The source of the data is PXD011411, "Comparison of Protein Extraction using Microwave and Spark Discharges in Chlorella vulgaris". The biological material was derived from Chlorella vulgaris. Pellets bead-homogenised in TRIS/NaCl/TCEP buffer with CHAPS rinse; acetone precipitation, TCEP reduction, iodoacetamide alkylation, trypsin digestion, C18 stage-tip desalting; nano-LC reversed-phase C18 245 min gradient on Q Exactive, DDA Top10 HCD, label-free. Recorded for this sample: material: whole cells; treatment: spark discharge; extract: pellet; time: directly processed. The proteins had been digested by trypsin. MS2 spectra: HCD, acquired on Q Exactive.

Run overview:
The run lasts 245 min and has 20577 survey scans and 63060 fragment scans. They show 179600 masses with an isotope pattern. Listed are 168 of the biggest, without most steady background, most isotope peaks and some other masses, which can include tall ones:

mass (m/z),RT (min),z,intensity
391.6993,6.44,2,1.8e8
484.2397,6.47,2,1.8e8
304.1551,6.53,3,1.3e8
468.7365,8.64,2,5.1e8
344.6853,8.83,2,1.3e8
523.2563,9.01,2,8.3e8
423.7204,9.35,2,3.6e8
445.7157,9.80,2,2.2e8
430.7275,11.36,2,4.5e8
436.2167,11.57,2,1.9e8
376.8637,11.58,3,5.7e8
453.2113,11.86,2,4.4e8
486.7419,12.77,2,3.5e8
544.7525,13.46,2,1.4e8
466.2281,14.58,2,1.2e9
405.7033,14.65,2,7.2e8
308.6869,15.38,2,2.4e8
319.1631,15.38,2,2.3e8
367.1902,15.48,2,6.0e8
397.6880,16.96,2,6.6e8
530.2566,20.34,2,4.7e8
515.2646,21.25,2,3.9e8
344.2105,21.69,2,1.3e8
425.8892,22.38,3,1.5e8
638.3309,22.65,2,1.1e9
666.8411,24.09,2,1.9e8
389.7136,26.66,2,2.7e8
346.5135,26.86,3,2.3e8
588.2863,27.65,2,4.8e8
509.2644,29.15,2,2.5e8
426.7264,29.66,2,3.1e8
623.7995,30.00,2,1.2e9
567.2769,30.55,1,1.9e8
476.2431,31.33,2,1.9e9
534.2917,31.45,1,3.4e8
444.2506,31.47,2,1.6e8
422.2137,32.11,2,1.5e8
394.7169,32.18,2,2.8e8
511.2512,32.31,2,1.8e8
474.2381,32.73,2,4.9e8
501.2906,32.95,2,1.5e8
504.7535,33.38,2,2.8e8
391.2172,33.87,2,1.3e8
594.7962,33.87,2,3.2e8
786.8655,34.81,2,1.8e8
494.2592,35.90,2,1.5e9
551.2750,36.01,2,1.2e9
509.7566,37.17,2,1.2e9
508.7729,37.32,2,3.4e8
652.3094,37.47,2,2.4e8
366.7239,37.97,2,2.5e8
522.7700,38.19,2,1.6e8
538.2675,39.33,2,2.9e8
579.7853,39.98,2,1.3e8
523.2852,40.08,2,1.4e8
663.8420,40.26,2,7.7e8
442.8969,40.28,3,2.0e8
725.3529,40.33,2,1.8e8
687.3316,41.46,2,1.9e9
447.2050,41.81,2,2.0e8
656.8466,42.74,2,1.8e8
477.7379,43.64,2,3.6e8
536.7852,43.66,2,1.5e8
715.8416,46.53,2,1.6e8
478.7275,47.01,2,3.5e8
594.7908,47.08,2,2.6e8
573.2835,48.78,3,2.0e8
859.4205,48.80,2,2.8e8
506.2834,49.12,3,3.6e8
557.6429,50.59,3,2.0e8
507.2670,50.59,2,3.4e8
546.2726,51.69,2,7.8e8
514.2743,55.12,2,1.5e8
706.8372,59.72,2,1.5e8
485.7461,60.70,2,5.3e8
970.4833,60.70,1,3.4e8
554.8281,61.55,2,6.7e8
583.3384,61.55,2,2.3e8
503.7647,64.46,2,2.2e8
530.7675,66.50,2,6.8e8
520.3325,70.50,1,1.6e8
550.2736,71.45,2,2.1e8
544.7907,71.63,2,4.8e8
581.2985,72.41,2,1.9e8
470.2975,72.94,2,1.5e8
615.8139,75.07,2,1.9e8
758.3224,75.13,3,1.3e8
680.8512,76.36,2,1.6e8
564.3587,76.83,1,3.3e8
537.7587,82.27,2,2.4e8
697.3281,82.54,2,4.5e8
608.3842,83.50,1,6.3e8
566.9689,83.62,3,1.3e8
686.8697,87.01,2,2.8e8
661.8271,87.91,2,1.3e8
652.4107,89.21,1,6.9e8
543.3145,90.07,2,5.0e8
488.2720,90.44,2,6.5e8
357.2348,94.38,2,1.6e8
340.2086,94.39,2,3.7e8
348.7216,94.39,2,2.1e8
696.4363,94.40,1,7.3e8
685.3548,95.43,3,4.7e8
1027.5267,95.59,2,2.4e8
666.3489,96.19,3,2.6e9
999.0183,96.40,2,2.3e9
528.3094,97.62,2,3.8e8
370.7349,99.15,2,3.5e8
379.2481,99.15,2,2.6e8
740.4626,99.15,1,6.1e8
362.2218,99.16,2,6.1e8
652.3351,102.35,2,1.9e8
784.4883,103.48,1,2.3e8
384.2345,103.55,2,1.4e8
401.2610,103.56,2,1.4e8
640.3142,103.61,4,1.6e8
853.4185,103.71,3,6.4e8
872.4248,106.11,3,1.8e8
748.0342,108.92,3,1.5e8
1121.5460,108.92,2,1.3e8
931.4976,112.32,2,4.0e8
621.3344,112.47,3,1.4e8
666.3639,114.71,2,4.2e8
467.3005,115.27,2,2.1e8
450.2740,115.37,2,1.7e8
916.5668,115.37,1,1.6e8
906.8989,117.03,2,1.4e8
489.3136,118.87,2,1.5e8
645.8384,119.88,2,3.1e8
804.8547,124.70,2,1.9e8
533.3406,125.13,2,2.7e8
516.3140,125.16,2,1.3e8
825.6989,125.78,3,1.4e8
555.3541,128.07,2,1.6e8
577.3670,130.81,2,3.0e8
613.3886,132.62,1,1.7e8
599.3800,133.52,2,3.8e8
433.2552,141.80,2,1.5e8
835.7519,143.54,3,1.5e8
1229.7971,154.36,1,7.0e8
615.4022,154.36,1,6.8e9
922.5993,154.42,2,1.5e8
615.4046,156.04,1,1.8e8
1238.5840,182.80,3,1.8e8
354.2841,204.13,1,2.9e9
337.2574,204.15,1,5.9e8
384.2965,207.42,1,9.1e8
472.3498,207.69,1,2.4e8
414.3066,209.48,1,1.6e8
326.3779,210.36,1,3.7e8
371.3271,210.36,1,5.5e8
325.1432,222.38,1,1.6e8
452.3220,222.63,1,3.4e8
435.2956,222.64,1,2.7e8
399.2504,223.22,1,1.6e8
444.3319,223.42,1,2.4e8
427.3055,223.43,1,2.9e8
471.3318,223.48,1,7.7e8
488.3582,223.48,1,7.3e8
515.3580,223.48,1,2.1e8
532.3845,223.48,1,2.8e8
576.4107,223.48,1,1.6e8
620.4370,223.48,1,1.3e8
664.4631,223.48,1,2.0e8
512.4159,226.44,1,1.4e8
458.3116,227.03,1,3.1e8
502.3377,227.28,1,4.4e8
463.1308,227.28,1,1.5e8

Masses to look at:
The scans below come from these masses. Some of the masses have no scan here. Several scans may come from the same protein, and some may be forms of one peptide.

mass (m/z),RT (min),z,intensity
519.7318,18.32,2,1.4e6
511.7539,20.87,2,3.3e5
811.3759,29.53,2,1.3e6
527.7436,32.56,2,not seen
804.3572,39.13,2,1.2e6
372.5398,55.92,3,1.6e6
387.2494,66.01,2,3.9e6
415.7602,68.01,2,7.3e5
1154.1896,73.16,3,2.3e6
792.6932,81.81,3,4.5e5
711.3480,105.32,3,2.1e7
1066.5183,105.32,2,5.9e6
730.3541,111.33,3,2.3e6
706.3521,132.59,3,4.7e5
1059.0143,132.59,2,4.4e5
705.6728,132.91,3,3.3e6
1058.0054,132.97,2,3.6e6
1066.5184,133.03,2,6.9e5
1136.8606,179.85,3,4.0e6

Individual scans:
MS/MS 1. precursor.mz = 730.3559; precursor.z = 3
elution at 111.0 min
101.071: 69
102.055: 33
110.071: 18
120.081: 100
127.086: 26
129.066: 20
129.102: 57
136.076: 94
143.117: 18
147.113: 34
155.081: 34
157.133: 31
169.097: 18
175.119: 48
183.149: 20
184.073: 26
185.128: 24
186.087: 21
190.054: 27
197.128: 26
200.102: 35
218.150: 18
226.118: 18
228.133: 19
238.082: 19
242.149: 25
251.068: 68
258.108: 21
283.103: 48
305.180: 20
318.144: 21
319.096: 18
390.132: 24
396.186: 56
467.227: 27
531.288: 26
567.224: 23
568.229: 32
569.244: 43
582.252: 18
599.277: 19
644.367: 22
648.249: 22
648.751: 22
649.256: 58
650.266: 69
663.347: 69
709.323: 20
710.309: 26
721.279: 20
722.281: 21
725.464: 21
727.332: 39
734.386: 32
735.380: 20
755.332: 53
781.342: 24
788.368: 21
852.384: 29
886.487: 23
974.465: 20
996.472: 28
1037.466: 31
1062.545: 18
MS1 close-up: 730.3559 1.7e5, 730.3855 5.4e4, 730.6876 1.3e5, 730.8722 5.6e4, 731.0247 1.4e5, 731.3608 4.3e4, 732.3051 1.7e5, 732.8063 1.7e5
Proposed peptide: [Carbamidomethyl]-QNLADQIAQLNAAM[Oxidation]DDVSAK, unlikely, 30%
From: Uncharacterized protein (D9Q98_005887, A0A9D4Z0S3), if the peptide is right
Ion assignments: 101.071: Q immonium, 129.102: y1-H2O, 147.113: y1, 186.087: b1, 218.150: y2, 283.103: b2-NH3, 305.180: y3, 396.186: b3-NH3, 467.227: b4-NH3, 582.252: b5-NH3, 599.277: b5, 709.323: b6-H2O, 710.309: b6-NH3, 727.332: b6, 781.342: y7, 852.384: y8, 1037.466: y10

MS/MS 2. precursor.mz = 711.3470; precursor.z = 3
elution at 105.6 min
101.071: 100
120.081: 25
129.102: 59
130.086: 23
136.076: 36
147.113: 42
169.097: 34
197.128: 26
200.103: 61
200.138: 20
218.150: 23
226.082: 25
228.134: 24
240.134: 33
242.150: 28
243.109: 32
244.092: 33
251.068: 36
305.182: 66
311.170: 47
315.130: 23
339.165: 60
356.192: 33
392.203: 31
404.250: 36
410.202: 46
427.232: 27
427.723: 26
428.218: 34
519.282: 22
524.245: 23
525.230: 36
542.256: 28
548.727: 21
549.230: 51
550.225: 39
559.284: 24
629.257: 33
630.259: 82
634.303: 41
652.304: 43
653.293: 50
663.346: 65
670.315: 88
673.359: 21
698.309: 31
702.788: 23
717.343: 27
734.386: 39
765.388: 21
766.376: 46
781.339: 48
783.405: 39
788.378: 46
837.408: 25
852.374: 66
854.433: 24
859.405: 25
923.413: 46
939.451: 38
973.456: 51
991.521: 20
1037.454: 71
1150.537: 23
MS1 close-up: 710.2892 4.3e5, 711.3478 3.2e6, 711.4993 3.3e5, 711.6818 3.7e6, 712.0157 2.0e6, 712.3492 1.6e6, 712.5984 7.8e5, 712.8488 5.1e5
Proposed peptide: QNLADQIAQLNAAM[Oxidation]DDVSAK, confident, 99%
From: Uncharacterized protein (D9Q98_005887, A0A9D4Z0S3)
Ion assignments: 101.071: a1, 129.102: y1-H2O, 130.086: y1-NH3, 147.113: y1, 200.103: internal AQ, 200.138: y2-H2O, 218.150: y2, 226.082: b2-NH3, 228.134: internal NL, 242.150: internal QI, 243.109: b2, 244.092: internal DQ, 305.182: y3, 315.130: internal ADQ, 339.165: b3-NH3, 356.192: b3, 404.250: y4, 410.202: b4-NH3, 427.232: b4, 519.282: y5, 524.245: b5-H2O, 525.230: b5-NH3, 542.256: b5, 634.303: y6, 652.304: b6-H2O, 653.293: b6-NH3, 670.315: b6, 717.343: y7-CH4SO, 765.388: b7-H2O, 766.376: b7-NH3, 781.339: y7, 783.405: b7, 788.378: y8-CH4SO, 837.408: b8-NH3, 852.374: y8, 854.433: b8, 923.413: y9, 973.456: y10-CH4SO, 1037.454: y10, 1150.537: y11

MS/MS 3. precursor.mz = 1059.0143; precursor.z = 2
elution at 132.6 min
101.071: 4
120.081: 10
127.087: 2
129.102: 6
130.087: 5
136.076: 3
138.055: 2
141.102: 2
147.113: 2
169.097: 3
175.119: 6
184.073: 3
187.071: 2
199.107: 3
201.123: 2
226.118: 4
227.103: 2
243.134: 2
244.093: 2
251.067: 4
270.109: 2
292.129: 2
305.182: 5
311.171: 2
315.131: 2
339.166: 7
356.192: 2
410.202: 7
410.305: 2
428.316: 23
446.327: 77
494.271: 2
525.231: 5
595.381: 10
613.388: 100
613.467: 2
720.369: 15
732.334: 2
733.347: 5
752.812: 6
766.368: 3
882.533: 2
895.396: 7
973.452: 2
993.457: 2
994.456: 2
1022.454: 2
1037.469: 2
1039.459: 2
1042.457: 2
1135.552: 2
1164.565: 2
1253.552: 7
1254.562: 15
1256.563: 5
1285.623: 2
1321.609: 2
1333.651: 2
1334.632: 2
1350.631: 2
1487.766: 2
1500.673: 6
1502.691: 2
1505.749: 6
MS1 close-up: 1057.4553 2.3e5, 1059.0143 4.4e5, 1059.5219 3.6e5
Compared with scan 2, the neutral mass is about 15.01 Da lighter. Recurring here: scan 2's b3, y1 and y3. Moved by the same mass: scan 2's y10 to 1022.454, y11 to 1135.552.
Proposed peptide: QNLADQIAQLN[Deamidated]AAMDDVSAK, possible, 50%
From: Uncharacterized protein (D9Q98_005887, A0A9D4Z0S3), if the peptide is right
Ion assignments: 101.071: a1, 129.102: y1-H2O, 130.087: y1-NH3, 147.113: y1, 201.123: y2-NH3, 305.182: y3, 339.166: b3-NH3, 356.192: b3, 410.202: b4-NH3, 525.231: b5-NH3, 766.368: b7-NH3, 1022.454: y10, 1135.552: y11, 1334.632: y13

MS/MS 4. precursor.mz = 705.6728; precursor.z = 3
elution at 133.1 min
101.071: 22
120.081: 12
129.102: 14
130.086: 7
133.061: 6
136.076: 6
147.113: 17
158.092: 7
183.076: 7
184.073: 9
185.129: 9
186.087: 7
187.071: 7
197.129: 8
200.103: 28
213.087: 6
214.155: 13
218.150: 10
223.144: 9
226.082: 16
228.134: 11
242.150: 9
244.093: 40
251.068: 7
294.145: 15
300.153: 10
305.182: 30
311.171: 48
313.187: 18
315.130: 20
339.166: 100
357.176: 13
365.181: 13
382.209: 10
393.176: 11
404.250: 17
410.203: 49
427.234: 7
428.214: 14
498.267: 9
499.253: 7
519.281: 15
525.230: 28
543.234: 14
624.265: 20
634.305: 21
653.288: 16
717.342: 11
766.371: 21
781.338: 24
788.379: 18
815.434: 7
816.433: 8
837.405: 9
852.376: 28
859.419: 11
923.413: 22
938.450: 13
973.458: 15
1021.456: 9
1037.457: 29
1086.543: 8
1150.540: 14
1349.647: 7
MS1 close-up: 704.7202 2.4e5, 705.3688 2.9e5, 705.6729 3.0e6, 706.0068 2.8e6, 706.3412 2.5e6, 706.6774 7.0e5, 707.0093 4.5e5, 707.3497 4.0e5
Against scan 2, the neutral mass is about 17.02 Da lighter. Shared peaks include scan 2's y4, y5, y6, y7, y8, y9, y10 and y11. Shifted by that mass: scan 2's b2 to 226.082, b3 to 339.166, b4 to 410.203, b5 to 525.230, b6 to 653.288.
Proposed peptide: [Gln->pyro-Glu]-QNLADQIAQLNAAM[Oxidation]DDVSAK, confident, 99%
From: Uncharacterized protein (D9Q98_005887, A0A9D4Z0S3)
Ion assignments: 101.071: Q immonium, 129.102: y1-H2O, 130.086: y1-NH3, 147.113: y1, 158.092: internal NA-CO, 185.129: internal LA, 186.087: internal NA, 187.071: internal AD, 200.103: internal AQ, 214.155: internal QI-CO, 218.150: y2, 226.082: b2, 228.134: internal NL, 242.150: internal QI, 244.093: internal DQ, 300.153: internal LAD, 305.182: y3, 311.171: a3, 313.187: internal QIA, 315.130: internal ADQ, 339.166: b3, 357.176: internal DQI, 382.209: a4, 393.176: b4-NH3, 404.250: y4, 410.203: b4, 428.214: internal LADQ, 519.281: y5, 525.230: b5, 634.305: y6, 653.288: b6, 717.342: y7-CH4SO, 766.371: b7, 781.338: y7, 788.379: y8-CH4SO, 837.405: b8, 852.376: y8, 859.419: y9-CH4SO, 923.413: y9, 973.458: y10-CH4SO, 1037.457: y10, 1086.543: y11-CH4SO, 1150.540: y11, 1349.647: y13

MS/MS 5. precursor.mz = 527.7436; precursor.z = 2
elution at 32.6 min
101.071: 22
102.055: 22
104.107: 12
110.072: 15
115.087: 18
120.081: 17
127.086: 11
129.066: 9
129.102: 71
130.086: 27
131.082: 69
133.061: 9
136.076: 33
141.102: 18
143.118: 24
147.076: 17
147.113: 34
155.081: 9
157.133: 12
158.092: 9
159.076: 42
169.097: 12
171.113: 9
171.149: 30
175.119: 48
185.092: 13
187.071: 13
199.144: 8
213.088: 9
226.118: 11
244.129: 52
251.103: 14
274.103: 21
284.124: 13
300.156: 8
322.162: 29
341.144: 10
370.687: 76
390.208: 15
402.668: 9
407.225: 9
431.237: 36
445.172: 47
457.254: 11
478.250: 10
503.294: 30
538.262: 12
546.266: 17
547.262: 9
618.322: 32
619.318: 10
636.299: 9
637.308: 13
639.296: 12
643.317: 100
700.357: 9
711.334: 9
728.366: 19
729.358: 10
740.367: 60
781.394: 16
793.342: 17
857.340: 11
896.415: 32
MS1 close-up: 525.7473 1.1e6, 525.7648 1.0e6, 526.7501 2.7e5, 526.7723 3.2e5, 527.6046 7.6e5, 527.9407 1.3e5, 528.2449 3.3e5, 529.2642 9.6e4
Proposed peptide: SADYDINTR, confident, 99%
From: Elongation factor Tu (D9Q98_005959, A0A9D4Z133)
Ion assignments: 131.082: a2, 136.076: Y immonium, 158.092: y1-NH3, 159.076: b2, 175.119: y1, 274.103: b3, 390.208: y3, 503.294: y4, 618.322: y5, 781.394: y6, 896.415: y7

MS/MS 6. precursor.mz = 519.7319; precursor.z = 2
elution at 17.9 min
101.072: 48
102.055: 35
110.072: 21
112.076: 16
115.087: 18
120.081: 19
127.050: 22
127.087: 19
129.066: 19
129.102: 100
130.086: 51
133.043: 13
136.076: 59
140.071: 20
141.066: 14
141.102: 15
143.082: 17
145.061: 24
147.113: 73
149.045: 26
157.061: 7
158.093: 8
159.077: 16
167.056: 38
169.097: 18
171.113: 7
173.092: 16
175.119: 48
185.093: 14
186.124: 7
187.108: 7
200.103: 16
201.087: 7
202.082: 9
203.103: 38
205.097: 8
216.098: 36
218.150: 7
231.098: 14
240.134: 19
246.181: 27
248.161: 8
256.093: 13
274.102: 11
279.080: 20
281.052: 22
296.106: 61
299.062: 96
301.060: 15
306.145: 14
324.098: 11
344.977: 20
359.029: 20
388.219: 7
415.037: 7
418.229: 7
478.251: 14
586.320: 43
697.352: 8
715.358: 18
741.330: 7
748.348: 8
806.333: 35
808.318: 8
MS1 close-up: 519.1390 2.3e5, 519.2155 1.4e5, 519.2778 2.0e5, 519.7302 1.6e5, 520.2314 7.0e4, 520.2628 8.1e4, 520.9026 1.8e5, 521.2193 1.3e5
Proposed peptide: C[Carbamidomethyl]YEPAAAEK, likely, 70%
From: Centrosomal protein of 44 kDa (D9Q98_009700, A0A9D4TEX6), if the peptide is right
Ion assignments: 102.055: E immonium, 129.102: y1-H2O, 130.086: y1-NH3, 133.043: a1, 136.076: Y immonium, 147.113: y1, 240.134: internal PAA, 296.106: a2, 324.098: b2, 418.229: y4, 586.320: y6, 697.352: y7-H2O, 715.358: y7

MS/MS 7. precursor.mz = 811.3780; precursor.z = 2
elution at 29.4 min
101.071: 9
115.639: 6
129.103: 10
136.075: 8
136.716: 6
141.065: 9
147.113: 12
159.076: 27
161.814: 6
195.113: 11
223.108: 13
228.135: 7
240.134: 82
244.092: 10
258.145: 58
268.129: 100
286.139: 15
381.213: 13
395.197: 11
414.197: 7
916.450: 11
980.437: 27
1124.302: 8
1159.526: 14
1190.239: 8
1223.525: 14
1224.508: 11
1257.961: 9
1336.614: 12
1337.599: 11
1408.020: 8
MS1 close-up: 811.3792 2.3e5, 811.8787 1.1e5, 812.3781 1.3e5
Proposed peptide: unidentified

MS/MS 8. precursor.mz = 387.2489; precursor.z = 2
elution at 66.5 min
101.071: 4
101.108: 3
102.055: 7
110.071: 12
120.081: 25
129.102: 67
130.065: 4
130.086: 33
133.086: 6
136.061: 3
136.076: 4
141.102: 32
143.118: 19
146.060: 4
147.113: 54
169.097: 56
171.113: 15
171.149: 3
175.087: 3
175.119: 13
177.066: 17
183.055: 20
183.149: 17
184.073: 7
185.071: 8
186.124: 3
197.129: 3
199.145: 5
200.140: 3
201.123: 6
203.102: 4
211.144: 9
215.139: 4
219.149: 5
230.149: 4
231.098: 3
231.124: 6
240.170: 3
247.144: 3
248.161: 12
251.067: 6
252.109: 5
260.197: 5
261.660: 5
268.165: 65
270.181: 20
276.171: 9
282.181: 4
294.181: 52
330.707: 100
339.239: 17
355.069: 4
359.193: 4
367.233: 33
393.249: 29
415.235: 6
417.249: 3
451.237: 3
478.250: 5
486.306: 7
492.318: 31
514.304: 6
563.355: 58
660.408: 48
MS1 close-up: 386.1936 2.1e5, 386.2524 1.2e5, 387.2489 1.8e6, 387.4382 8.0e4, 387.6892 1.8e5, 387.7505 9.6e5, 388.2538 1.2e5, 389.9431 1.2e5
Proposed peptide: LPAVVFK, confident, 99%
From: Centrosomal protein of 44 kDa (D9Q98_009700, A0A9D4TEX6)
Ion assignments: 101.108: K immonium, 120.081: F immonium, 129.102: y1-H2O, 130.086: y1-NH3, 141.102: internal PA-CO, 143.118: internal AV-CO, 147.113: y1, 169.097: internal PA, 171.113: internal AV, 171.149: internal VV-CO, 183.149: a2, 199.145: internal VV, 211.144: b2, 219.149: internal VF-CO, 247.144: internal VF, 268.165: internal PAV, 270.181: internal AVV, 276.171: y2-H2O, 282.181: b3, 294.181: y2, 330.707: y6^2, 367.233: internal PAVV, 393.249: y3, 417.249: internal AVVF, 492.318: y4, 514.304: internal PAVVF, 563.355: y5, 660.408: y6

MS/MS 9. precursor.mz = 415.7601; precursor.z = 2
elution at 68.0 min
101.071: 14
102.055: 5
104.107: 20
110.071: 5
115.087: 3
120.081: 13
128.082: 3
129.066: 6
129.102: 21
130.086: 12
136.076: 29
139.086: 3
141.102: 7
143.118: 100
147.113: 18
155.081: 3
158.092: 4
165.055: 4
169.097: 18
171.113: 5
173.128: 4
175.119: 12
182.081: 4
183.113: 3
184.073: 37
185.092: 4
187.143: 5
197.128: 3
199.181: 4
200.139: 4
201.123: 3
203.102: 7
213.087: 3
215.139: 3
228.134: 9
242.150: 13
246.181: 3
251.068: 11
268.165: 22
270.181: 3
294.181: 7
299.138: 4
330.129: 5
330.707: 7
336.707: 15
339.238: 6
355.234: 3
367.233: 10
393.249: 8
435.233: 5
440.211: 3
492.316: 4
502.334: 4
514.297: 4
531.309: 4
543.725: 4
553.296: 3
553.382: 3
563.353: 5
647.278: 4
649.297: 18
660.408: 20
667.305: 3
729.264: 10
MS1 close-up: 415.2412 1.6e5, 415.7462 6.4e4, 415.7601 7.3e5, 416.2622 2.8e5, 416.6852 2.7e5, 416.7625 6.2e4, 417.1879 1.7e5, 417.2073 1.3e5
Compared with scan 8, this peptide measures about 57.02 Da heavier. Recurring here: scan 8's y1, y2, y3, y4, y5, y6 and y6^2. Shifted by that mass: that scan's b2 to 268.165.
Proposed peptide: [Carbamidomethyl]-LPAVVFK, probable, 85%
From: Centrosomal protein of 44 kDa (D9Q98_009700, A0A9D4TEX6)
Ion assignments: 120.081: F immonium, 129.102: y1-H2O, 130.086: y1-NH3, 143.118: a1, 147.113: y1, 171.113: b1, 268.165: b2, 270.181: internal AVV, 294.181: y2, 330.707: y6^2, 367.233: internal PAVV, 393.249: y3, 492.316: y4, 514.297: internal PAVVF, 563.353: y5, 660.408: y6

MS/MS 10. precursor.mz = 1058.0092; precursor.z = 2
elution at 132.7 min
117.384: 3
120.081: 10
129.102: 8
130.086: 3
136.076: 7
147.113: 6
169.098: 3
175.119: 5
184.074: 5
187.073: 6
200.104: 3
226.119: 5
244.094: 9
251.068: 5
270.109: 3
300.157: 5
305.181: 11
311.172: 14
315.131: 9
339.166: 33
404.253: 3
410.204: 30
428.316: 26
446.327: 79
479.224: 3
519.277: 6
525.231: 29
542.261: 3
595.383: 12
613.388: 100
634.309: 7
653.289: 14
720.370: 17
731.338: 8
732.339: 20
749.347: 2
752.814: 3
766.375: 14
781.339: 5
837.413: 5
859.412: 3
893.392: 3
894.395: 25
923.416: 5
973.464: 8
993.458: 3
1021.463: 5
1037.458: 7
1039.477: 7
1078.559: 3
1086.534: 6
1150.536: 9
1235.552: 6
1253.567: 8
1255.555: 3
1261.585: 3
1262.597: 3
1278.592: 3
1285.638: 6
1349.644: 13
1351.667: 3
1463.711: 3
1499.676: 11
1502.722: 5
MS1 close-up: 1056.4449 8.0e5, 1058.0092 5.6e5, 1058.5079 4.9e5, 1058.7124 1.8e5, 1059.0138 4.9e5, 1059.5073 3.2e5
Same neutral mass as scan 4, in a different charge state and at about the same time. Shared peaks include scan 4's y4, y5, y6, y7, y9, y10, y11 and y13.
Proposed peptide: [Gln->pyro-Glu]-QNLADQIAQLNAAM[Oxidation]DDVSAK, confident, 99%
From: Uncharacterized protein (D9Q98_005887, A0A9D4Z0S3)
Ion assignments: 129.102: y1-H2O, 130.086: y1-NH3, 147.113: y1, 300.157: internal LAD, 305.181: y3, 311.172: a3, 315.131: internal ADQ, 339.166: b3, 404.253: y4, 410.204: b4, 519.277: y5, 525.231: b5, 634.309: y6, 653.289: b6, 749.347: b7-NH3, 766.375: b7, 781.339: y7, 837.413: b8, 859.412: y9-CH4SO, 923.416: y9, 973.464: y10-CH4SO, 1037.458: y10, 1078.559: b10, 1150.536: y11, 1261.585: y12-NH3, 1262.597: y12-NH3 13C, 1278.592: y12, 1285.638: y13-CH4SO, 1349.644: y13, 1463.711: b14-H2O

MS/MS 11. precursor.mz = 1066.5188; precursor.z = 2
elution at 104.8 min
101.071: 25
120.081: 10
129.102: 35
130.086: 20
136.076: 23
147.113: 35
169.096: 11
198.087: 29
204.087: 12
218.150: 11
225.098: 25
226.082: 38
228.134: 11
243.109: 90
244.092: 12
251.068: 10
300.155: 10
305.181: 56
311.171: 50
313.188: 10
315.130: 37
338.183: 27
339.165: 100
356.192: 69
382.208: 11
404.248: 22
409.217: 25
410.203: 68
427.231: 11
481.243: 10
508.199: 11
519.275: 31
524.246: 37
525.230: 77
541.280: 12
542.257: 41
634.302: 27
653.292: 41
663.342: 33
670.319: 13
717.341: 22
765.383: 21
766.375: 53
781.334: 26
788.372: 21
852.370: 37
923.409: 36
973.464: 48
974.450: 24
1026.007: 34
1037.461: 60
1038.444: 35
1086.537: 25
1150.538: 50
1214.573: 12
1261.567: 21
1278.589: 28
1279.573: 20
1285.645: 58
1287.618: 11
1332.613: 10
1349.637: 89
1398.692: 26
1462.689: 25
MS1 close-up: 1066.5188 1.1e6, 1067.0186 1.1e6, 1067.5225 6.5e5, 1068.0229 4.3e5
The same neutral mass as scan 2, at another charge. The peaks in common include that scan's y4, y5, y6, y7, y8, y9, y10 and y11.
Proposed peptide: QNLADQIAQLNAAM[Oxidation]DDVSAK, confident, 99%
From: Uncharacterized protein (D9Q98_005887, A0A9D4Z0S3)
Ion assignments: 101.071: a1, 129.102: y1-H2O, 130.086: y1-NH3, 147.113: y1, 218.150: y2, 225.098: b2-H2O, 226.082: b2-NH3, 228.134: internal NL, 243.109: b2, 244.092: internal DQ, 300.155: internal LAD, 305.181: y3, 313.188: internal QIA, 315.130: internal ADQ, 338.183: b3-H2O, 339.165: b3-NH3, 356.192: b3, 404.248: y4, 409.217: b4-H2O, 410.203: b4-NH3, 427.231: b4, 519.275: y5, 524.246: b5-H2O, 525.230: b5-NH3, 542.257: b5, 634.302: y6, 653.292: b6-NH3, 670.319: b6, 717.341: y7-CH4SO, 765.383: b7-H2O, 766.375: b7-NH3, 781.334: y7, 788.372: y8-CH4SO, 852.370: y8, 923.409: y9, 1037.461: y10, 1086.537: y11-CH4SO, 1150.538: y11, 1261.567: y12-NH3, 1278.589: y12, 1285.645: y13-CH4SO, 1332.613: y13-NH3, 1349.637: y13

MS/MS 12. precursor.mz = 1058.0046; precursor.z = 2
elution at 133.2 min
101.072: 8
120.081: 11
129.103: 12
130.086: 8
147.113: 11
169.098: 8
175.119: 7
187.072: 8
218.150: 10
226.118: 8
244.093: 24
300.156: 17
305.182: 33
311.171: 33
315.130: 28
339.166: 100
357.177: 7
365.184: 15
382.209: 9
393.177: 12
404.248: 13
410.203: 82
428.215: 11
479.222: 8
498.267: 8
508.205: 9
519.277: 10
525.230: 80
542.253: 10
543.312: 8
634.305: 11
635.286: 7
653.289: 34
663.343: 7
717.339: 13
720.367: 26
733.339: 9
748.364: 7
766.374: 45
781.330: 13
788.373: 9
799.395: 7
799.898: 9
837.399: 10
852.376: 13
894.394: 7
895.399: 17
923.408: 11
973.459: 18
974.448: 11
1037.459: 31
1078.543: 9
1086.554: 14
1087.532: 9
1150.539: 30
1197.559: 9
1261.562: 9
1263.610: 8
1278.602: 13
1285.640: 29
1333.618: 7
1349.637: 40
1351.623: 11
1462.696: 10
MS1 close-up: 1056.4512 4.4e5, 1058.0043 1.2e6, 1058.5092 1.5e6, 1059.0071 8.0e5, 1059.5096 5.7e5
The same neutral mass as scan 4, in a different charge state and at about the same time. The peaks in common include scan 4's y5, y6, y7, y8, y9, y10, y11 and y13.
Proposed peptide: [Gln->pyro-Glu]-QNLADQIAQLNAAM[Oxidation]DDVSAK, confident, 99%
From: Uncharacterized protein (D9Q98_005887, A0A9D4Z0S3)
Ion assignments: 101.072: Q immonium, 129.103: y1-H2O, 130.086: y1-NH3, 147.113: y1, 187.072: internal AD, 218.150: y2, 244.093: internal DQ, 300.156: internal LAD, 305.182: y3, 311.171: a3, 315.130: internal ADQ, 339.166: b3, 357.177: internal DQI, 382.209: a4, 393.177: b4-NH3, 404.248: y4, 410.203: b4, 428.215: internal LADQ, 508.205: b5-NH3, 519.277: y5, 525.230: b5, 634.305: y6, 635.286: b6-H2O, 653.289: b6, 717.339: y7-CH4SO, 748.364: b7-H2O, 766.374: b7, 781.330: y7, 788.373: y8-CH4SO, 837.399: b8, 852.376: y8, 923.408: y9, 973.459: y10-CH4SO, 1037.459: y10, 1078.543: b10, 1150.539: y11, 1261.562: y12-NH3, 1278.602: y12, 1285.640: y13-CH4SO, 1349.637: y13

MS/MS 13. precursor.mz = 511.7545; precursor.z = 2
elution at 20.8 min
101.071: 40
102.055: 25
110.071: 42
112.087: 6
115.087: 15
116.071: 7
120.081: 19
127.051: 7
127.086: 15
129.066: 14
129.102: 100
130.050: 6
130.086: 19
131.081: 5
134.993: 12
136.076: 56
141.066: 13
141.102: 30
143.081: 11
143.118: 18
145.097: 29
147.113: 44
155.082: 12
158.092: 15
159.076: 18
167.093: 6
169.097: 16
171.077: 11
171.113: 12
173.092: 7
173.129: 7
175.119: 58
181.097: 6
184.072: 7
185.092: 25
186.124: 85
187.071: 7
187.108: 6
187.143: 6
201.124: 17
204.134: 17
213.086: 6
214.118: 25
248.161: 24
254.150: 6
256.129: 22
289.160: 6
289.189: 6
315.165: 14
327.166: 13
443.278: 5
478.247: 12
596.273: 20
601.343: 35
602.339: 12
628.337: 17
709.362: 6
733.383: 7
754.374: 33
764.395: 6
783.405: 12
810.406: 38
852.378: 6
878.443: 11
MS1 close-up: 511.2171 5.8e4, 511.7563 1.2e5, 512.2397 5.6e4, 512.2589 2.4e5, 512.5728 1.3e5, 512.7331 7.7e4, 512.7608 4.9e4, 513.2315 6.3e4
Proposed peptide: GSGGYGLQQR, probable, 90%
From: Uncharacterized protein (D9Q98_003343, A0A9D4YYP5)
Ion assignments: 101.071: Q immonium, 112.087: R-NH3 immonium, 127.051: b2-H2O, 136.076: Y immonium, 158.092: y1-NH3, 175.119: y1, 184.072: b3-H2O, 601.343: y5, 764.395: y6, 878.443: y8

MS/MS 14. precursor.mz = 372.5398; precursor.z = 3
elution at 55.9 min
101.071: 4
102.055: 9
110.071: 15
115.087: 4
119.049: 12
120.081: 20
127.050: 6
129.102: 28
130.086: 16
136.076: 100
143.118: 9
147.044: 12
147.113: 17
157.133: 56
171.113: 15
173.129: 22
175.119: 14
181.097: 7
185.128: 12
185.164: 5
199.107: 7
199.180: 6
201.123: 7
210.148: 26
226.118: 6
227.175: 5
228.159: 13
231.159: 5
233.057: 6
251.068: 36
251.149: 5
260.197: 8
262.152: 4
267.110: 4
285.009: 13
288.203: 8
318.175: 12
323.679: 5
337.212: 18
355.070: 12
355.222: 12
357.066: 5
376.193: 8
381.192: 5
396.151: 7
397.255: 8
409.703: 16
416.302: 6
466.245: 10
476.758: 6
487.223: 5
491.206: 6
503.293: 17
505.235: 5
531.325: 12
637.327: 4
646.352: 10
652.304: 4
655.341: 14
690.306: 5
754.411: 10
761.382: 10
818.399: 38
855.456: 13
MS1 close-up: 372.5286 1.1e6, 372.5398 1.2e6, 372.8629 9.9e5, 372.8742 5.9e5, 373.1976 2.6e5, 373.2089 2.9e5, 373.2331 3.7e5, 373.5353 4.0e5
Proposed peptide: ALLGDDDRLK, confident, 99%
From: Uncharacterized protein (D9Q98_005887, A0A9D4Z0S3)
Ion assignments: 129.102: y1-H2O, 130.086: y1-NH3, 147.113: y1, 157.133: a2, 185.128: b2, 260.197: y2, 323.679: y5^2, 381.192: y6^2, 409.703: y7^2, 416.302: y3, 466.245: y8^2, 531.325: y4, 646.352: y5, 761.382: y6, 818.399: y7
Probably co-isolated: YPTVEEHLK, charge 3, m/z 372.53; its peaks: 397.255: y3, 655.341: y5, 754.411: y6, 855.456: y7

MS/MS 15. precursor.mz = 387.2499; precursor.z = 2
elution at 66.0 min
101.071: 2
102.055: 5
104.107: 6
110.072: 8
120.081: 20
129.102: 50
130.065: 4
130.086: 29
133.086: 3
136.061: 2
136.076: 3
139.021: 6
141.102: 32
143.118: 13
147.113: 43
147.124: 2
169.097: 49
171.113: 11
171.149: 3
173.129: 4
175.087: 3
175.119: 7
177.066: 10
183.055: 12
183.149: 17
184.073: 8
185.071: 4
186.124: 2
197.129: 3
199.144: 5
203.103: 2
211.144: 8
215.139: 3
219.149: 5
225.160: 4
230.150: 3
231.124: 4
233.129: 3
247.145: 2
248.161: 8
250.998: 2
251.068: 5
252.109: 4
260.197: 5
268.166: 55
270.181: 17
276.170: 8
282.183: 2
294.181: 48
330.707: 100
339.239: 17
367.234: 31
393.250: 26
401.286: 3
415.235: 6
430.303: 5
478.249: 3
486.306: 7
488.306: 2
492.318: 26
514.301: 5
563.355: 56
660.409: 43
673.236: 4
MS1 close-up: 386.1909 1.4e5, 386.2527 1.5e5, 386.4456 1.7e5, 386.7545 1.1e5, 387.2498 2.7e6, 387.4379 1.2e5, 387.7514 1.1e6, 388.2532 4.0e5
Same precursor as scan 8. Recurring here: scan 8's b3, y1, y2, y3, y4, y5, y6 and y6^2.
Proposed peptide: LPAVVFK, confident, 99%
From: Centrosomal protein of 44 kDa (D9Q98_009700, A0A9D4TEX6)
Ion assignments: 120.081: F immonium, 129.102: y1-H2O, 130.086: y1-NH3, 141.102: internal PA-CO, 143.118: internal AV-CO, 147.113: y1, 169.097: internal PA, 171.113: internal AV, 171.149: internal VV-CO, 183.149: a2, 199.144: internal VV, 211.144: b2, 219.149: internal VF-CO, 247.145: internal VF, 268.166: internal PAV, 270.181: internal AVV, 276.170: y2-H2O, 282.183: b3, 294.181: y2, 330.707: y6^2, 367.234: internal PAVV, 393.250: y3, 492.318: y4, 514.301: internal PAVVF, 563.355: y5, 660.409: y6

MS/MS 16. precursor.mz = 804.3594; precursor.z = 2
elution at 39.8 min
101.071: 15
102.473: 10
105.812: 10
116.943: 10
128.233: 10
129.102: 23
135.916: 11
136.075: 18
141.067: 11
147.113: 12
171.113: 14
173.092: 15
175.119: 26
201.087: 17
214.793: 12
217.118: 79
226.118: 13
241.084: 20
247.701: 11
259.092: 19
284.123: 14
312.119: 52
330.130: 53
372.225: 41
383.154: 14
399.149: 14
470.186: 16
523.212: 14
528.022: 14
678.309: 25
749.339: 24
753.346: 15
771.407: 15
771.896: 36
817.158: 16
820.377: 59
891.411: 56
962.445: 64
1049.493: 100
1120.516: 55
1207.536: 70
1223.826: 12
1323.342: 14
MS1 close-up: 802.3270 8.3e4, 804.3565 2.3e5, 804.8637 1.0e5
Proposed peptide: EEAASASAAAAAEESSR, confident, 99%
From: Uncharacterized protein (D9Q98_003343, A0A9D4YYP5)
Ion assignments: 173.092: internal EA-CO, 175.119: y1, 201.087: internal EA, 241.084: b2-H2O, 259.092: b2, 312.119: b3-H2O, 330.130: b3, 383.154: b4-H2O, 470.186: b5-H2O, 678.309: y6, 749.339: y7, 820.377: y8, 891.411: y9, 962.445: y10, 1049.493: y11, 1120.516: y12, 1207.536: y13

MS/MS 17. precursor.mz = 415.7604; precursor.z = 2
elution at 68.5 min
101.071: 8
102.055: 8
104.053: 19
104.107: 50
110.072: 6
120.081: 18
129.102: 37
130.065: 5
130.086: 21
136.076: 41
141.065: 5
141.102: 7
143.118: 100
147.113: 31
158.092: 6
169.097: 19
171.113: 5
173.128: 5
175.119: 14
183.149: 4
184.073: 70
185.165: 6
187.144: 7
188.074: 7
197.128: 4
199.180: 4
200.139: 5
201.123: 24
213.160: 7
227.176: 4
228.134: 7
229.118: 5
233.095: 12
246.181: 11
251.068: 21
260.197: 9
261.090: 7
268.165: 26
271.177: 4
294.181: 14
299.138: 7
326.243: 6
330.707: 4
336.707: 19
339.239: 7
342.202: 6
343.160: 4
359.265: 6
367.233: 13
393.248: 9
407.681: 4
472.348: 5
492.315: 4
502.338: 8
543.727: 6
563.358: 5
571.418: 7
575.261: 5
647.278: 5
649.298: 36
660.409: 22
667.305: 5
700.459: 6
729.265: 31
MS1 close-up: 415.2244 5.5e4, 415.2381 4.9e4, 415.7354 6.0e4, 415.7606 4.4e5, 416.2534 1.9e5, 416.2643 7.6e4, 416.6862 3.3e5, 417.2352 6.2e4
The same precursor as scan 9. Recurring here: scan 9's b2, y1, y2, y3, y4, y5, y6 and y6^2.
Proposed peptide: [Carbamidomethyl]-LPAVVFK, probable, 85%
From: Centrosomal protein of 44 kDa (D9Q98_009700, A0A9D4TEX6)
Ion assignments: 120.081: F immonium, 129.102: y1-H2O, 130.086: y1-NH3, 143.118: a1, 147.113: y1, 171.113: b1, 268.165: b2, 294.181: y2, 330.707: y6^2, 367.233: internal PAVV, 393.248: y3, 492.315: y4, 563.358: y5, 660.409: y6

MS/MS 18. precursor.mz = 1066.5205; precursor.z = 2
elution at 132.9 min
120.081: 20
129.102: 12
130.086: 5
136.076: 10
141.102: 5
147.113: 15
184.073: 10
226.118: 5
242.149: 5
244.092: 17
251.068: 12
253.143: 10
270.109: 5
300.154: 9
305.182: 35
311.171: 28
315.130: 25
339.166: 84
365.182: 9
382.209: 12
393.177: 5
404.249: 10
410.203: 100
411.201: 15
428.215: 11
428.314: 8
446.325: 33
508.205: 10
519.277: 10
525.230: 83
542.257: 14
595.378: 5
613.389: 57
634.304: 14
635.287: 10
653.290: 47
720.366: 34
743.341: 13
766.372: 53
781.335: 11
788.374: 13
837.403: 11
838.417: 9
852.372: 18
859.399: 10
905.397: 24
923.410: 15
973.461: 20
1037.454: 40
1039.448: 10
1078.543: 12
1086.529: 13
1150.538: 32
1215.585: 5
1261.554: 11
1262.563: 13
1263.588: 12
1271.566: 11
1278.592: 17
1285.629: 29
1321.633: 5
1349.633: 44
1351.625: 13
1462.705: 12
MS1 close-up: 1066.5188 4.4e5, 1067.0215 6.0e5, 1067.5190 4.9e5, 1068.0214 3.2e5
The same precursor as scan 11, but 28 min later. Recurring here: scan 11's y6, y7, y8, y9, y10, y11, y12 and y13.
Proposed peptide: QNLADQIAQLNAAM[Oxidation]DDVSAK, confident, 98%
From: Uncharacterized protein (D9Q98_005887, A0A9D4Z0S3)
Ion assignments: 129.102: y1-H2O, 130.086: y1-NH3, 147.113: y1, 242.149: internal QI, 244.092: internal DQ, 300.154: internal LAD, 305.182: y3, 315.130: internal ADQ, 339.166: b3-NH3, 404.249: y4, 410.203: b4-NH3, 428.215: internal LADQ, 519.277: y5, 525.230: b5-NH3, 542.257: b5, 634.304: y6, 653.290: b6-NH3, 766.372: b7-NH3, 781.335: y7, 788.374: y8-CH4SO, 837.403: b8-NH3, 852.372: y8, 905.397: y9-H2O, 923.410: y9, 973.461: y10-CH4SO, 1037.454: y10, 1078.543: b10-NH3, 1150.538: y11, 1261.554: y12-NH3, 1262.563: y12-NH3 13C, 1278.592: y12, 1285.629: y13-CH4SO, 1349.633: y13, 1462.705: y14

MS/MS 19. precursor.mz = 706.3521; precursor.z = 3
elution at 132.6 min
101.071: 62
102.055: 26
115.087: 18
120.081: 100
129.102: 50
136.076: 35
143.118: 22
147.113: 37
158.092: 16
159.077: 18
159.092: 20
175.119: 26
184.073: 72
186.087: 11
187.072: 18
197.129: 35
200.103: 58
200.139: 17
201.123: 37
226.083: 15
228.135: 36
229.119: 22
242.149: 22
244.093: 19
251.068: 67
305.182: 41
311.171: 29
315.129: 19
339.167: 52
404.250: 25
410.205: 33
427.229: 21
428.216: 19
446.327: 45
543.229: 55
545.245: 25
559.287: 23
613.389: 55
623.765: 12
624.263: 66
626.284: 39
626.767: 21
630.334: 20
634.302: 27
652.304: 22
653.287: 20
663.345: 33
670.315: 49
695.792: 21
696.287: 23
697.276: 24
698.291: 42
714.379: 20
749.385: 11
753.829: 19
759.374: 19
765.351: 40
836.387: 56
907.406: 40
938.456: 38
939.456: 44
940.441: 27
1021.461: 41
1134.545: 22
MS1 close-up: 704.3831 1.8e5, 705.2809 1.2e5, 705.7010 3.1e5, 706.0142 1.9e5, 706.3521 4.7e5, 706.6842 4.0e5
Proposed peptide: QNLADQIAQLNAAMDDVSAK at M+1, confident, 99%
From: Uncharacterized protein (D9Q98_005887, A0A9D4Z0S3)
Ion assignments: 101.071: a1, 129.102: y1-H2O, 147.113: y1, 200.139: y2-H2O, 201.123: y2-NH3, 226.083: b2-NH3, 305.182: y3, 315.129: internal ADQ, 339.167: b3-NH3, 404.250: y4, 410.205: b4-NH3, 427.229: b4, 428.216: internal LADQ, 634.302: y6, 652.304: b6-H2O, 653.287: b6-NH3, 670.315: b6, 765.351: y7, 836.387: y8, 1021.461: y10, 1134.545: y11

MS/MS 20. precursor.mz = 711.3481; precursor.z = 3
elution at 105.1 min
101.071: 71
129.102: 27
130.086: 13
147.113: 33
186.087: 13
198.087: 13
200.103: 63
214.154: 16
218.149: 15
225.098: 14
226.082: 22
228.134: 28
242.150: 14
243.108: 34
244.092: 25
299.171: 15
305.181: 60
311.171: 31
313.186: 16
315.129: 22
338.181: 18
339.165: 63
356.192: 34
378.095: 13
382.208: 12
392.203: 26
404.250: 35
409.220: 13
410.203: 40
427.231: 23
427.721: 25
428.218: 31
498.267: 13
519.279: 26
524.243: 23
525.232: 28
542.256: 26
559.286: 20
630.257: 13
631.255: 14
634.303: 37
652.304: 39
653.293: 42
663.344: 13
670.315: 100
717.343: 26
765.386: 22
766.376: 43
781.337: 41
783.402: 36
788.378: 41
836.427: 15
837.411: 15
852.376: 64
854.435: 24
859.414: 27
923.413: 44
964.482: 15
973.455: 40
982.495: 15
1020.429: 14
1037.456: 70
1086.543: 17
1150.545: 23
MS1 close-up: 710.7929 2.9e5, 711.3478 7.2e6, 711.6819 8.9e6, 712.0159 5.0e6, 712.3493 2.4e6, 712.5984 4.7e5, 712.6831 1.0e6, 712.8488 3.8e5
The same neutral mass as scan 11, at another charge and at about the same time. Shared peaks include scan 11's y4, y5, y6, y7, y8, y9, y10 and y11.
Proposed peptide: QNLADQIAQLNAAM[Oxidation]DDVSAK, confident, 99%
From: Uncharacterized protein (D9Q98_005887, A0A9D4Z0S3)
Ion assignments: 101.071: a1, 129.102: y1-H2O, 130.086: y1-NH3, 147.113: y1, 186.087: internal NA, 200.103: internal AQ, 214.154: internal QI-CO, 218.149: y2, 225.098: b2-H2O, 226.082: b2-NH3, 228.134: internal NL, 242.150: internal QI, 243.108: b2, 244.092: internal DQ, 299.171: internal NLA, 305.181: y3, 313.186: internal QIA, 315.129: internal ADQ, 338.181: b3-H2O, 339.165: b3-NH3, 356.192: b3, 378.095: internal M[Oxidation]DD, 404.250: y4, 409.220: b4-H2O, 410.203: b4-NH3, 427.231: b4, 519.279: y5, 524.243: b5-H2O, 525.232: b5-NH3, 542.256: b5, 634.303: y6, 652.304: b6-H2O, 653.293: b6-NH3, 670.315: b6, 717.343: y7-CH4SO, 765.386: b7-H2O, 766.376: b7-NH3, 781.337: y7, 783.402: b7, 788.378: y8-CH4SO, 836.427: b8-H2O, 837.411: b8-NH3, 852.376: y8, 854.435: b8, 859.414: y9-CH4SO, 923.413: y9, 964.482: b9-H2O, 973.455: y10-CH4SO, 982.495: b9, 1020.429: y10-NH3, 1037.456: y10, 1086.543: y11-CH4SO, 1150.545: y11

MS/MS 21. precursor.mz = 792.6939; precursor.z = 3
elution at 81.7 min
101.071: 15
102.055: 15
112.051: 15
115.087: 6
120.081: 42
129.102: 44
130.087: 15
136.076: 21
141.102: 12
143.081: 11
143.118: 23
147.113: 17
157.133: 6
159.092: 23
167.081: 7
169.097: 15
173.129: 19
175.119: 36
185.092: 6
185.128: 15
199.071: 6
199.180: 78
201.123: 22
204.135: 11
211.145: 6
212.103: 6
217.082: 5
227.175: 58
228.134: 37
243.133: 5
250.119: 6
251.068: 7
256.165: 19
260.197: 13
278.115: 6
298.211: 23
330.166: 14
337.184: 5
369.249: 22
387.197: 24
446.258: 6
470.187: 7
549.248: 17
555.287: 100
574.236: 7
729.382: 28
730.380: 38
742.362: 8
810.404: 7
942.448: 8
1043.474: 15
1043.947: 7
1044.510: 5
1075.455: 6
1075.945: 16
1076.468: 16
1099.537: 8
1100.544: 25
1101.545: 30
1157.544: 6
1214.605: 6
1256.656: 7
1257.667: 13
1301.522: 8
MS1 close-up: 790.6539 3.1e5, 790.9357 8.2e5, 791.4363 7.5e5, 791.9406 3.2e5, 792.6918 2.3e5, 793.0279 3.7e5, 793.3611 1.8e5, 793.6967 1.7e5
Proposed peptide: IIEDSEIM[Oxidation]KEDDSNWPAPDR, likely, 75%
From: Uncharacterized protein (D9Q98_010072, A0A9D4YWH7), if the peptide is right
Ion assignments: 102.055: E immonium, 159.092: W immonium, 175.119: y1, 199.180: a2, 227.175: b2, 330.166: internal SEI, 387.197: y3, 555.287: y5, 942.448: y8, 1043.947: b18^2, 1075.455: y18^2, 1301.522: y11

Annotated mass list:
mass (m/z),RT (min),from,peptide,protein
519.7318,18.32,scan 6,C[Carbamidomethyl]YEPAAAEK (uncertain),"Centrosomal protein of 44 kDa (A0A9D4TEX6), if the peptide is right"
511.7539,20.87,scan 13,GSGGYGLQQR,Uncharacterized protein (A0A9D4YYP5)
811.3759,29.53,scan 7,unassigned,-
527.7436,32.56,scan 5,SADYDINTR,Elongation factor Tu (A0A9D4Z133)
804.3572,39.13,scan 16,EEAASASAAAAAEESSR,Uncharacterized protein (A0A9D4YYP5)
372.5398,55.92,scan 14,ALLGDDDRLK,Uncharacterized protein (A0A9D4Z0S3)
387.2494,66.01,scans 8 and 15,LPAVVFK,Centrosomal protein of 44 kDa (A0A9D4TEX6)
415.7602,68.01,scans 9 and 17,[Carbamidomethyl]-LPAVVFK,Centrosomal protein of 44 kDa (A0A9D4TEX6)
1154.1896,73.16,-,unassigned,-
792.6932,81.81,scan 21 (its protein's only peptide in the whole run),IIEDSEIM[Oxidation]KEDDSNWPAPDR (uncertain),"Uncharacterized protein (A0A9D4YWH7), if the peptide is right (rests on one peptide)"
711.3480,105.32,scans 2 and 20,QNLADQIAQLNAAM[Oxidation]DDVSAK,Uncharacterized protein (A0A9D4Z0S3)
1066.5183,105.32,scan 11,QNLADQIAQLNAAM[Oxidation]DDVSAK,Uncharacterized protein (A0A9D4Z0S3)
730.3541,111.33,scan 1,[Carbamidomethyl]-QNLADQIAQLNAAM[Oxidation]DDVSAK (only a guess),"Uncharacterized protein (A0A9D4Z0S3), if the peptide is right"
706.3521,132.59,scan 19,QNLADQIAQLNAAMDDVSAK at M+1,Uncharacterized protein (A0A9D4Z0S3)
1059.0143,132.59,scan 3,QNLADQIAQLN[Deamidated]AAMDDVSAK (uncertain),"Uncharacterized protein (A0A9D4Z0S3), if the peptide is right"
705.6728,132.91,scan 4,[Gln->pyro-Glu]-QNLADQIAQLNAAM[Oxidation]DDVSAK,Uncharacterized protein (A0A9D4Z0S3)
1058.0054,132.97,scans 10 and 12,[Gln->pyro-Glu]-QNLADQIAQLNAAM[Oxidation]DDVSAK,Uncharacterized protein (A0A9D4Z0S3)
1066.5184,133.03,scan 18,QNLADQIAQLNAAM[Oxidation]DDVSAK,Uncharacterized protein (A0A9D4Z0S3)
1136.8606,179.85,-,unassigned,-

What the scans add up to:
- Scans 2, 4, 10, 11, 12, 14, 18, 19 and 20: 2 peptides of Uncharacterized protein (D9Q98_005887, A0A9D4Z0S3). These scans cover residues 78-87 and 101-120 of its 136 residues. Scans 1 and 3 may belong here too.
- Scans 13 and 16: 2 peptides of Uncharacterized protein (D9Q98_003343, A0A9D4YYP5). These scans cover residues 423-432 and 541-557 of its 689 residues.